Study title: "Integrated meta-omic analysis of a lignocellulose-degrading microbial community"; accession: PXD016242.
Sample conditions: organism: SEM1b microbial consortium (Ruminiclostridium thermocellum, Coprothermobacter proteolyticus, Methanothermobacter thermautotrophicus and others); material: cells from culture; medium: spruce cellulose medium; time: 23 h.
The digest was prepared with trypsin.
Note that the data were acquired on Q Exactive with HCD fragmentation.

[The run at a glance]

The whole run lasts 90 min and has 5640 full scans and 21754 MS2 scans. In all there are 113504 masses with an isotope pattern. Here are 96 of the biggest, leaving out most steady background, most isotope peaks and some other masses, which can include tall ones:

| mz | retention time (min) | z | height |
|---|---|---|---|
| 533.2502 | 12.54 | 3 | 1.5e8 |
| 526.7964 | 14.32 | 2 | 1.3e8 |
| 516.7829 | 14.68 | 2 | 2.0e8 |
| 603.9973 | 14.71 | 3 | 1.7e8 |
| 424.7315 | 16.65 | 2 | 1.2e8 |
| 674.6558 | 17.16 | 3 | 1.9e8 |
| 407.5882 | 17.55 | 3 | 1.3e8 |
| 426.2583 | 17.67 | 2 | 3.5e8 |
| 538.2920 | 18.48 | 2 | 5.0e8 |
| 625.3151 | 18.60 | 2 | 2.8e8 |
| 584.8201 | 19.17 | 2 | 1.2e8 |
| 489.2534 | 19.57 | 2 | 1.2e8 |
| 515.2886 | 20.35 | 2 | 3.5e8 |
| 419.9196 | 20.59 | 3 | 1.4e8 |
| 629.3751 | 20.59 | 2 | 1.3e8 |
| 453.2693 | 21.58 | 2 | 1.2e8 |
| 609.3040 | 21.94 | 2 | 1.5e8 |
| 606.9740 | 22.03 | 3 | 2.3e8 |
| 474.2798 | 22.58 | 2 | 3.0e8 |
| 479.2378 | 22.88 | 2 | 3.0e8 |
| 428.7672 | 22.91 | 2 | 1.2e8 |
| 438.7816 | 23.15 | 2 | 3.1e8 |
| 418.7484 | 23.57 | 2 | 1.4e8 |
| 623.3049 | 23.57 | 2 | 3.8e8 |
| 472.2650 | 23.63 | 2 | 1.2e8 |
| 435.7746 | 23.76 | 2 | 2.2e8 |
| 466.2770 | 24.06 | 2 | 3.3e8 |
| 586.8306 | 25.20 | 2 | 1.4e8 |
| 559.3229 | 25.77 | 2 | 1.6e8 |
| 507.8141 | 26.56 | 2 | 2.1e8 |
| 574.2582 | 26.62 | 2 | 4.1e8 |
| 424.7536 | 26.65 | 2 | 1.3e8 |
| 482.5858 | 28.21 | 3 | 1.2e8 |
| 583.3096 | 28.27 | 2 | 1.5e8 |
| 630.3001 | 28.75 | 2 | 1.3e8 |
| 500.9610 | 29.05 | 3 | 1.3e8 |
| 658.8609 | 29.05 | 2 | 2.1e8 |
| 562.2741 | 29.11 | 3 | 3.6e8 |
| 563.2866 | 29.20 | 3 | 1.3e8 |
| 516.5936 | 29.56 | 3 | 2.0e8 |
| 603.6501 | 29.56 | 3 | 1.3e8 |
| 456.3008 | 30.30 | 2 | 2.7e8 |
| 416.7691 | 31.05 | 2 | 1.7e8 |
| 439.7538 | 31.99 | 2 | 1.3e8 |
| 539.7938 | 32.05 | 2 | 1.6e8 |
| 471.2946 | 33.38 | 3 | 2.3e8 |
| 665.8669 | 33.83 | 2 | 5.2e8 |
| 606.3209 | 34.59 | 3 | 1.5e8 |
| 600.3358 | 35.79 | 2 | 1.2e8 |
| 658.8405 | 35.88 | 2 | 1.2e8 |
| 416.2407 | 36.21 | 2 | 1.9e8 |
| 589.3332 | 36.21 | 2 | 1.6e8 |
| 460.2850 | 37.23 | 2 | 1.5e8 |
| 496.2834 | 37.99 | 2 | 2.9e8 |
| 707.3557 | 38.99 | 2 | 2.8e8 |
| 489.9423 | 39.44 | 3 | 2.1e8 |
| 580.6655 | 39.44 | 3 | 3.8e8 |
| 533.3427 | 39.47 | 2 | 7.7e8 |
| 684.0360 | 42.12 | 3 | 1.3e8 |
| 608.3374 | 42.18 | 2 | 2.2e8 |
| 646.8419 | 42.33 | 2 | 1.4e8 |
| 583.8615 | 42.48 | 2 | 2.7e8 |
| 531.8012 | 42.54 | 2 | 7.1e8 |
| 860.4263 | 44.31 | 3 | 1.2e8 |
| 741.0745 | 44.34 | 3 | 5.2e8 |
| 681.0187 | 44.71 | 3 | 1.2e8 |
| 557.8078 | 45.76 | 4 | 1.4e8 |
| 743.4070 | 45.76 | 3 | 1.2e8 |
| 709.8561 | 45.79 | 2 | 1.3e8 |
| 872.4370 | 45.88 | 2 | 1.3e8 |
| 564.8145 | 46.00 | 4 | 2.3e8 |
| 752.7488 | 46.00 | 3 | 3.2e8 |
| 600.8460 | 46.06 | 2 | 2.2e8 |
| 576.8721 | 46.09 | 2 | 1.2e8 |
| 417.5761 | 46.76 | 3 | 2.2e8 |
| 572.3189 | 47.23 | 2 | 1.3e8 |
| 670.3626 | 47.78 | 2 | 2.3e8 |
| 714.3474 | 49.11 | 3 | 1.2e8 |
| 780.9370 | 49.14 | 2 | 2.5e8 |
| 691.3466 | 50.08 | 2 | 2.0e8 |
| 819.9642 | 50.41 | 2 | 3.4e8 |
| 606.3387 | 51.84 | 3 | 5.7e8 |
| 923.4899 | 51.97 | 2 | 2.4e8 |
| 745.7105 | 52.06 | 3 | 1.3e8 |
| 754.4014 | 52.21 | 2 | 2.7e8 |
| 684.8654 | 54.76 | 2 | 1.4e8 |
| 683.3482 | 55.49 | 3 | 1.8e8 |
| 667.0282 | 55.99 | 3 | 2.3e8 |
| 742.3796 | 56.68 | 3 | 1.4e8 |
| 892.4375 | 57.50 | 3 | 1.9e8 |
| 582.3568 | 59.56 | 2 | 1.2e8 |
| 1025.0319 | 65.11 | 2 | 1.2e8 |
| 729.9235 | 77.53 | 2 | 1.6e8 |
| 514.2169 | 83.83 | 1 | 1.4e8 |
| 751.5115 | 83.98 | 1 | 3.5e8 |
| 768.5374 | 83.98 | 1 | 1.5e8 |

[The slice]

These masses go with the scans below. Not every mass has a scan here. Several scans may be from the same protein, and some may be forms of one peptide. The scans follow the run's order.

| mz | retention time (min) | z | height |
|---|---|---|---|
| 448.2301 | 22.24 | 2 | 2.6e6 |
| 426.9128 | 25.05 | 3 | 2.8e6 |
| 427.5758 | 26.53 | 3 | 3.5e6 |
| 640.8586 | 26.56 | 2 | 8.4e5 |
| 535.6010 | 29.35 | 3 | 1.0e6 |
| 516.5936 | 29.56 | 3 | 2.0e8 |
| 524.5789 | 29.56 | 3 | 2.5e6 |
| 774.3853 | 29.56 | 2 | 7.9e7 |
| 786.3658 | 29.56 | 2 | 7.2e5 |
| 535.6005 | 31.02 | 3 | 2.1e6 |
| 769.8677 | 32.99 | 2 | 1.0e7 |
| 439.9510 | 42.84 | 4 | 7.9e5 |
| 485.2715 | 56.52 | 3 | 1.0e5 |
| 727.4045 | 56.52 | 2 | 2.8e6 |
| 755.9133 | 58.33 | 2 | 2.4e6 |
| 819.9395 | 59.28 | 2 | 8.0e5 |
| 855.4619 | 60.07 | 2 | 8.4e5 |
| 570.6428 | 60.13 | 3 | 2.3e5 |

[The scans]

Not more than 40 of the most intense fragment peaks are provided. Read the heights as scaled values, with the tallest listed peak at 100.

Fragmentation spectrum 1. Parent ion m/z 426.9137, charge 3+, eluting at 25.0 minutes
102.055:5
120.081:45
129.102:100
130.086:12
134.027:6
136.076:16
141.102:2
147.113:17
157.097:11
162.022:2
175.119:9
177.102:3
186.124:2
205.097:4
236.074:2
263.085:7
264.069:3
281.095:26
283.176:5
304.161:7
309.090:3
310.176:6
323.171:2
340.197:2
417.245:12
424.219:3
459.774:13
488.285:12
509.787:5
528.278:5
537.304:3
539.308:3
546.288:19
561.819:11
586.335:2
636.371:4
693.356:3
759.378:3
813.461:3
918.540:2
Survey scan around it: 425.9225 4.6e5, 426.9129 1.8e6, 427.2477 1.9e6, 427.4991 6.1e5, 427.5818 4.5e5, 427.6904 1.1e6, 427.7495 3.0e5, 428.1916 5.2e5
Matched peaks: a2 129.102, Imm-F 120.081, y1 147.113, Imm-Y 136.076, y7++ 459.774, y1-NH3 130.086, y8++ 488.285, y9++ 561.819, b2 157.097, y2 310.176, PK(cam) internal 283.176, FG internal 205.097, y5 636.371, y4 537.304, y3 424.219, FG-CO internal 177.102, GPK(cam) internal 340.197, y7 918.540
Candidates, best first:
  GVFGPK(cam)VINYK (confidence 75%)

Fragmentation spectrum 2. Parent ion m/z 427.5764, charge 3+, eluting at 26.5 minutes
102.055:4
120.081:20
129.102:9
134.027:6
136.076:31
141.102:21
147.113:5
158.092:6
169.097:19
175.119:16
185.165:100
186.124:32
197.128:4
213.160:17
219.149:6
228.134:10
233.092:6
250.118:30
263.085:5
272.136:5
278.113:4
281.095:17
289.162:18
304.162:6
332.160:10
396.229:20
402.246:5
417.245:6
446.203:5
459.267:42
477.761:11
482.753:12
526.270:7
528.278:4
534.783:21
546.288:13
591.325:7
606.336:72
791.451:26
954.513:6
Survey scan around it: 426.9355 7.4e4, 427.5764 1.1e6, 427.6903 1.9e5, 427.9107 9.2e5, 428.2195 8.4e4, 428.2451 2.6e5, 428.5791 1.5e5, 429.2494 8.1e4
Matched peaks: a2 185.165, y6 606.336, y5 459.267, Imm-Y 136.076, NY-CO internal 250.118, y7 791.451, y9++ 534.783, y7++ 396.229, Imm-F 120.081, y3 289.162, b2 213.160, y1 175.119, y8++ 477.761, IN internal 228.134, y9-NH3++ 526.270, y10++ 591.325, y8 954.513, y1-NH3 158.092, y4 402.246, y3-NH3 272.136, NY internal 278.113
Candidates, best first:
  VINYK(cam)FGLGGR (confidence 90%)

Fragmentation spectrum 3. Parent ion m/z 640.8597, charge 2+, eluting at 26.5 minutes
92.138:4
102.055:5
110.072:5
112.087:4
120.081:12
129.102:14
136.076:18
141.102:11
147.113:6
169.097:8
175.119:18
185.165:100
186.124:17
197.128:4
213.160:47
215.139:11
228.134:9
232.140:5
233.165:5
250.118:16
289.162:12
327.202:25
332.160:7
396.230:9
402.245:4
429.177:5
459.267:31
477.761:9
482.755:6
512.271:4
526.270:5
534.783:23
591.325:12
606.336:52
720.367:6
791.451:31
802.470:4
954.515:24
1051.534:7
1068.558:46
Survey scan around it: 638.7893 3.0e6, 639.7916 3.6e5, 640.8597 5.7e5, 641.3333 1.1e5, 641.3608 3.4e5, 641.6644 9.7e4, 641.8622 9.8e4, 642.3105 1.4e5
The same neutral mass as scan 2, in a different charge state and at about the same time. Recurring here: scan 2's y5, y6, y7, y7++, y8, y8++, y9++ and y10++.
Matched peaks: a2 185.165, y6 606.336, b2 213.160, y9 1068.558, y7 791.451, y5 459.267, b3 327.202, y8 954.515, y9++ 534.783, Imm-Y 136.076, y1 175.119, y10++ 591.325, y3 289.162, Imm-F 120.081, IN internal 228.134, y7++ 396.230, y8++ 477.761, y9-NH3 1051.534, y2 232.140, y9-NH3++ 526.270, Imm-R-NH3 112.087, y4 402.245
Candidates, best first:
  VINYK(cam)FGLGGR (confidence 90%)

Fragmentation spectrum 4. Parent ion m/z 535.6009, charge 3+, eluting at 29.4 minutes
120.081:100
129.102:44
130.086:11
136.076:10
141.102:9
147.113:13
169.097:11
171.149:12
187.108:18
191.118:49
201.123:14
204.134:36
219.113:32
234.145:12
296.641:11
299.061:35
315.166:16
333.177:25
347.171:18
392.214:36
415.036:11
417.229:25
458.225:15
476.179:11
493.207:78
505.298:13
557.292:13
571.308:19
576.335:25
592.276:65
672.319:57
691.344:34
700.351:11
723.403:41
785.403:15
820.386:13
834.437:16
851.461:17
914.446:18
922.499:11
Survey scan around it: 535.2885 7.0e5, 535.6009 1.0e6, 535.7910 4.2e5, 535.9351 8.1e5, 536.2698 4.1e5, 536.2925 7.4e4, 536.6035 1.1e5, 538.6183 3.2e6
Matched peaks: y3 493.207, y4 592.276, b6 672.319, y1-H2O 129.102, y5 691.344, y2 333.177, a2 187.108, b8 914.446, y2-H2O 315.166, b7 785.403, KVDD internal 458.225, y6 820.386, b5 557.292, y1 147.113, y1-NH3 130.086, y3-NH3 476.179, y4++ 296.641
Candidates, best first:
  DVKVDDIEVVC(cam)E(cam)K (confidence 65%)
  DVKVDDIEVVC(cam)EK(cam) (confidence 5%)

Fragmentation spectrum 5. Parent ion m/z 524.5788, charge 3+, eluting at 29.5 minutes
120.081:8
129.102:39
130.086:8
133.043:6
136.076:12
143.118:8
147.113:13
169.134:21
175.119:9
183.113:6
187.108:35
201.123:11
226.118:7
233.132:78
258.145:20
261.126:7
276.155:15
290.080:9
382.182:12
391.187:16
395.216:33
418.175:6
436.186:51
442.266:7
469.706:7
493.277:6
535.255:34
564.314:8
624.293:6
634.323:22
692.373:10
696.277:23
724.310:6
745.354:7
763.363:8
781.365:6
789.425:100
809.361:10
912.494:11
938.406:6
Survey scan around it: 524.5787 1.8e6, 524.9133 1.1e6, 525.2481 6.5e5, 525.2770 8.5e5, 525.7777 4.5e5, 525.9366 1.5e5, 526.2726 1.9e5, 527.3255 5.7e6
Matched peaks: y3 436.186, y1-H2O 129.102, a2 187.108, y4 535.255, b6 696.277, y5 634.323, y2-H2O 258.145, y2 276.155, y1 147.113, y6++ 382.182, b7 809.361, y6 763.363, y1-NH3 130.086, y6-H2O 745.354, b4 442.266, b8++ 469.706, Imm-C(cam) 133.043, y3-H2O 418.175, a7 781.365, b8 938.406
Candidates, best first:
  DVKVDDIEVVC(cam)EK with an aluminium ion in place of three protons (+23.958 Da) (unlocalised) (confidence 90%)

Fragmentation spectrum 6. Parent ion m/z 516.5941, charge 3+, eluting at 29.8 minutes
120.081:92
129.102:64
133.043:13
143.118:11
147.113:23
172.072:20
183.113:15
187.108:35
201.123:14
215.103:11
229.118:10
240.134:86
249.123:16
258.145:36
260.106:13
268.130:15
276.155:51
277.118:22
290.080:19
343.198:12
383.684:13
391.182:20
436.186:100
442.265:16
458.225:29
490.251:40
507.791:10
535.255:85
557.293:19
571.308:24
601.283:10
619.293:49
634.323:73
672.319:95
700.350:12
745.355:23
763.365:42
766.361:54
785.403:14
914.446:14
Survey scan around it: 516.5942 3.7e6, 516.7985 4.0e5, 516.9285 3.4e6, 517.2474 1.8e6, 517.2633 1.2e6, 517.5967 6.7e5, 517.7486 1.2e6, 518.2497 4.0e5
Compared with scan 5, this peptide measures about 23.95 Da lighter. The peaks in common include scan 5's b4, y1, y2, y3, y4, y5 and y6. Shifted by that mass: that scan's b6 to 672.319, b7 to 785.403, b8 to 914.446.
Matched peaks: y3 436.186, b6 672.319, y4 535.255, y5 634.323, y1-H2O 129.102, y2 276.155, y6 763.365, y2-H2O 258.145, a2 187.108, KVDD internal 458.225, y6-H2O 745.355, y1 147.113, C(cam)E internal 290.080, b5 557.293, b4 442.265, y4++ 268.130, b7 785.403, DI-CO internal 201.123, b8 914.446, VC(cam) internal 260.106, Imm-C(cam) 133.043, b3 343.198, b2 215.103, DI internal 229.118
Candidates, best first:
  DVKVDDIEVVC(cam)EK (confidence 99%)

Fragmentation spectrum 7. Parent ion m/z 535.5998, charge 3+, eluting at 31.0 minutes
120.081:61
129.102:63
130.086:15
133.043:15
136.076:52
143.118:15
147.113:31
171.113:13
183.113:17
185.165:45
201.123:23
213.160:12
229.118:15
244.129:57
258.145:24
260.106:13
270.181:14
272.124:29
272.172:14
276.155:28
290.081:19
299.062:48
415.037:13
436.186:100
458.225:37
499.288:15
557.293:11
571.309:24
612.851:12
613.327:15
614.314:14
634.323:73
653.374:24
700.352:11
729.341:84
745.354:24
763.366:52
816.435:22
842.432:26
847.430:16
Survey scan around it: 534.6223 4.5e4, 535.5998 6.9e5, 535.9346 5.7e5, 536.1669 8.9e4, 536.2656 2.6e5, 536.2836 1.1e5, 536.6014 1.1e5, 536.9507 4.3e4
Compared with scan 6, the neutral mass is about 57.02 Da heavier. Recurring here: that scan's y1, y2, y3, y5 and y6. Moved by the same mass: that scan's b2 to 272.124, b4 to 499.288, b5 to 614.314, b6 to 729.341, b7 to 842.432.
Matched peaks: y3 436.186, b6 729.341, y5 634.323, y1-H2O 129.102, a2 244.129, y6 763.366, KVDD internal 458.225, y1 147.113, b2 272.124, y2 276.155, b7 842.432, y2-H2O 258.145, y6-H2O 745.354, DI-CO internal 201.123, C(cam)E internal 290.081, y1-NH3 130.086, b4 499.288, DI internal 229.118, Imm-C(cam) 133.043, b5 614.314, VC(cam) internal 260.106
Candidates, best first:
  (cam)-DVKVDDIEVVC(cam)EK (confidence 65%)

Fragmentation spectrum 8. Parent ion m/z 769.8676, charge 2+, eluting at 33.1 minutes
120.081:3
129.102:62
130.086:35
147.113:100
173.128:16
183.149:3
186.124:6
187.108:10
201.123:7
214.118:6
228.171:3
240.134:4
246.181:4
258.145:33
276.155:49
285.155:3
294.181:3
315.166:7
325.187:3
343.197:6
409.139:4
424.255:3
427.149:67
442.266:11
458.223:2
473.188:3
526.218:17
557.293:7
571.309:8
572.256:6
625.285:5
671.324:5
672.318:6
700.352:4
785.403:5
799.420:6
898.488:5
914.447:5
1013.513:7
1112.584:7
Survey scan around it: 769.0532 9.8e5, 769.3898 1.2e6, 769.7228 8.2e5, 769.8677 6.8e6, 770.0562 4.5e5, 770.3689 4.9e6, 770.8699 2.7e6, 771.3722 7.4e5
Relative to scan 6, this peptide measures about 9.04 Da lighter. Shared peaks include scan 6's b3, b4, b5, b6, b7, b8, y1 and y2. Moved by the same mass: that scan's y3 to 427.149, y4 to 526.218, y5 to 625.285.
Matched peaks: y1 147.113, y3 427.149, y1-H2O 129.102, y2 276.155, y1-NH3 130.086, y2-H2O 258.145, y4 526.218, b4 442.266, a2 187.108, b5 557.293, b9 1013.513, b10 1112.584, b3 343.197, b6 672.318, b8 914.447, y5 625.285, b7 785.403, y3-H2O 409.139, b4-H2O 424.255, DDIE internal 473.188, VK internal 228.171, b3-H2O 325.187, KVDD internal 458.223
Candidates, best first:
  DVKVDDIEVVC(triox)EK (confidence 90%)

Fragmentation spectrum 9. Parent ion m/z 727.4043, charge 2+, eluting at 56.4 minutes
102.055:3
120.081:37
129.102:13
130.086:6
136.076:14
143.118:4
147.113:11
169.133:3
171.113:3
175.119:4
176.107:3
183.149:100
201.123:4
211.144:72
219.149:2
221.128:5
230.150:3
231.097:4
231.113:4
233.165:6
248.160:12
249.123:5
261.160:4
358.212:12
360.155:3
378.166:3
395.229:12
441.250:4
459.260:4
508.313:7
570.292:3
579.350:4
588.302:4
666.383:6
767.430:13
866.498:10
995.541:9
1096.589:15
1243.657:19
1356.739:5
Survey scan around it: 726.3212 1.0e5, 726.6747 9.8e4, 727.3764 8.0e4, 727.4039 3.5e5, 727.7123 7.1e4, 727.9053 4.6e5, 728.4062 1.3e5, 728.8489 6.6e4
Matched peaks: a2 183.149, b2 211.144, Imm-F 120.081, y11 1243.657, y10 1096.589, y7 767.430, y1-H2O 129.102, y2 248.160, y3 395.229, b3 358.212, y1 147.113, y8 866.498, y9 995.541, y4 508.313, y6 666.383, LF-CO internal 233.165, y1-NH3 130.086, FT internal 249.123, FT-CO internal 221.128, y12 1356.739, FT-H2O internal 231.113, VT internal 201.123, LF internal 261.160, y5 579.350, b4 459.260, b5 588.302, b4-H2O 441.250, TE internal 231.097, y2-H2O 230.150, FTE-H2O internal 360.155, Imm-E 102.055, b5-H2O 570.292, FTE internal 378.166
Candidates, best first:
  PLFTEVTSALFTK (confidence 99%)

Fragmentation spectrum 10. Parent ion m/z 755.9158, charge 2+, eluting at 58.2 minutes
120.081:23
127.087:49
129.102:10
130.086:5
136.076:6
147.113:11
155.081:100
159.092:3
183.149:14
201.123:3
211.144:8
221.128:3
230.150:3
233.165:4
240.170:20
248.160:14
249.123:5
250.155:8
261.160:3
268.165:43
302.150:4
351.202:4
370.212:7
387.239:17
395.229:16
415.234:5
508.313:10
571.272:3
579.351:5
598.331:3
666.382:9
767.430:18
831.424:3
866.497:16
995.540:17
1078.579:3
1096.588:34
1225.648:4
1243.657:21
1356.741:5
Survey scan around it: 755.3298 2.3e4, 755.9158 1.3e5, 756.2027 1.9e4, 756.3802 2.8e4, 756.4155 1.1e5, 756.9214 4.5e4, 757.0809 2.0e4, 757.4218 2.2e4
Relative to scan 9, this peptide measures about 57.02 Da heavier. Recurring here: that scan's y5, y6, y7, y8, y9, y10, y11 and y12. Moved by the same mass: scan 9's b2 to 268.165 (b3 here), b3 to 415.234 (b4 here).
Matched peaks: b2 155.081, a2 127.087, b3 268.165, y10 1096.588, Imm-F 120.081, y11 1243.657, a3 240.170, y7 767.430, y9 995.540, a4 387.239, y3 395.229, y8 866.497, PL-CO internal 183.149, y2 248.160, y1 147.113, y1-H2O 129.102, y4 508.313, y6 666.382, b3-H2O 250.155, PL internal 211.144, b4 415.234, FT internal 249.123, y12 1356.741, y5 579.351, y1-NH3 130.086, LF-CO internal 233.165, y11-H2O 1225.648, VT internal 201.123, FT-CO internal 221.128, LF internal 261.160, y10-H2O 1078.579, y2-H2O 230.150
Candidates, best first:
  GPLFTEVTSALFTK (confidence 99%)

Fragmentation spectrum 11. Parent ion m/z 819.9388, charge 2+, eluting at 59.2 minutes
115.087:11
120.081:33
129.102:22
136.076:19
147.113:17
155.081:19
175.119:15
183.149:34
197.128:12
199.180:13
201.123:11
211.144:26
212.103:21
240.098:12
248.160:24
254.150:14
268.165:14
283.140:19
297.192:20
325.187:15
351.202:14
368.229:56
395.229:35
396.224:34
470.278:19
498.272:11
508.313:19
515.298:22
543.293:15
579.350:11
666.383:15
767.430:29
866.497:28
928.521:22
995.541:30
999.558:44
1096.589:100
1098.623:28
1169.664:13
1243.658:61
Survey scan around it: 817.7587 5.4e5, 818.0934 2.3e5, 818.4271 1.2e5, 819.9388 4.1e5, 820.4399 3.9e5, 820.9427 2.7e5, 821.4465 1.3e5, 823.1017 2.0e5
Against scan 10, the neutral mass is about 128.05 Da heavier. The peaks in common include scan 10's y4, y5, y6, y7, y8, y9, y10 and y11. Shifted by that mass: scan 10's b4 to 543.293 (b6 here).
Matched peaks: y10 1096.589, y11 1243.658, a5 368.229, y3 395.229, b5 396.224, PL-CO internal 183.149, Imm-F 120.081, y9 995.541, y7 767.430, y8 866.497, PL internal 211.144, y2 248.160, a6 515.298, y1-H2O 129.102, GGP internal 212.103, y4 508.313, GP internal 155.081, b4 283.140, y1 147.113, y6 666.383, b6 543.293, GGPL internal 325.187, GPL internal 268.165, VT internal 201.123, y9++ 498.272, y5 579.350
Candidates, best first:
  AGGPLFTEVTSALFTK (confidence 99%)

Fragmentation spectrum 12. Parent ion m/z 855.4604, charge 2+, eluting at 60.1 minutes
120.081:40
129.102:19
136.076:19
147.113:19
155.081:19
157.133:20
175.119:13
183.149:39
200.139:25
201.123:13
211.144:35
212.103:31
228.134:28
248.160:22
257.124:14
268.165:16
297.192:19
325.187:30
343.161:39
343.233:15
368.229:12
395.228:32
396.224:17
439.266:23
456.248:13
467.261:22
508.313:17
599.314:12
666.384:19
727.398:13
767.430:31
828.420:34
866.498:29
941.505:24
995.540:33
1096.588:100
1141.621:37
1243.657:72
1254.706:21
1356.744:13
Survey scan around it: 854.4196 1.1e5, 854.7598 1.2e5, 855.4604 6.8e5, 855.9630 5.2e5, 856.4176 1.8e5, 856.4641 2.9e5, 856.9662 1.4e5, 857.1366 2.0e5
Relative to scan 11, the neutral mass is about 71.04 Da heavier. The peaks in common include that scan's y3, y4, y6, y7, y8, y9, y10 and y11. Moved by the same mass: scan 11's b5 to 467.261 (b6 here).
Matched peaks: y10 1096.588, y11 1243.657, Imm-F 120.081, PL-CO internal 183.149, PL internal 211.144, y9 995.540, y3 395.228, y7 767.430, GGP internal 212.103, GGPL internal 325.187, y8 866.498, a6 439.266, y2 248.160, b6 467.261, y6 666.384, GP internal 155.081, y1-H2O 129.102, y1 147.113, y4 508.313, GPL internal 268.165, b4 257.124, VT internal 201.123, y13++ 727.398, y12 1356.744
Candidates, best first:
  AAGGPLFTEVTSALFTK (confidence 99%)

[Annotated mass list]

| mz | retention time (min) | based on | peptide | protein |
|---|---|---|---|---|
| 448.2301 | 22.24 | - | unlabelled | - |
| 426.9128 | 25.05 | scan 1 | GVFGPK(cam)VINYK (uncertain) | Pyruvate flavodoxin/ferredoxin oxidoreductase domain protein (A3DI15), if the peptide is right |
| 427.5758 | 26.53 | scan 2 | VINYK(cam)FGLGGR | Pyruvate flavodoxin/ferredoxin oxidoreductase domain protein (A3DI15) |
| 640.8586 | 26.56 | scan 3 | VINYK(cam)FGLGGR | Pyruvate flavodoxin/ferredoxin oxidoreductase domain protein (A3DI15) |
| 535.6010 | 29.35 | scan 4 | DVKVDDIEVVC(cam)E(cam)K (uncertain) | Pyruvate flavodoxin/ferredoxin oxidoreductase domain protein (A3DI15), if the peptide is right |
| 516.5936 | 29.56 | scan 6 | DVKVDDIEVVC(cam)EK | Pyruvate flavodoxin/ferredoxin oxidoreductase domain protein (A3DI15) |
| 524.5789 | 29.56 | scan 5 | DVKVDDIEVVC(cam)EK and an aluminium ion in place of three protons (+23.958 Da), position not fixed by the fragments | Pyruvate flavodoxin/ferredoxin oxidoreductase domain protein (A3DI15) |
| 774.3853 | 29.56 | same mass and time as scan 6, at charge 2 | DVKVDDIEVVC(cam)EK | Pyruvate flavodoxin/ferredoxin oxidoreductase domain protein (A3DI15) |
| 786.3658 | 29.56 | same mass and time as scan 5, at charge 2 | DVKVDDIEVVC(cam)EK + an aluminium ion in place of three protons (+23.958 Da) (site open) | Pyruvate flavodoxin/ferredoxin oxidoreductase domain protein (A3DI15) |
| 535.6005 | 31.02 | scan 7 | (cam)-DVKVDDIEVVC(cam)EK (uncertain) | Pyruvate flavodoxin/ferredoxin oxidoreductase domain protein (A3DI15), if the peptide is right |
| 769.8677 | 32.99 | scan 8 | DVKVDDIEVVC(triox)EK | Pyruvate flavodoxin/ferredoxin oxidoreductase domain protein (A3DI15) |
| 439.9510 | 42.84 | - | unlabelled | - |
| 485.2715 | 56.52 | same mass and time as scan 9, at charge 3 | PLFTEVTSALFTK | Pyruvate flavodoxin/ferredoxin oxidoreductase domain protein (A3DI15) |
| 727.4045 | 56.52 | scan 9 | PLFTEVTSALFTK | Pyruvate flavodoxin/ferredoxin oxidoreductase domain protein (A3DI15) |
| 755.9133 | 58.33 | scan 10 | GPLFTEVTSALFTK | Pyruvate flavodoxin/ferredoxin oxidoreductase domain protein (A3DI15) |
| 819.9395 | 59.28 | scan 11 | AGGPLFTEVTSALFTK | Pyruvate flavodoxin/ferredoxin oxidoreductase domain protein (A3DI15) |
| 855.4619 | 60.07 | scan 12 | AAGGPLFTEVTSALFTK | Pyruvate flavodoxin/ferredoxin oxidoreductase domain protein (A3DI15) |
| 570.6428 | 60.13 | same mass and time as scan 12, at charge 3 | AAGGPLFTEVTSALFTK | Pyruvate flavodoxin/ferredoxin oxidoreductase domain protein (A3DI15) |

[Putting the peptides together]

- Scans 2, 3, 5, 6, 8, 9, 10, 11 and 12: 6 peptides of Pyruvate flavodoxin/ferredoxin oxidoreductase domain protein (Cthe_2392, A3DI15, Acetivibrio thermocellus). These scans cover residues 327-343 and 350-373 of its 394 residues. Scans 1, 4 and 7 may belong here too.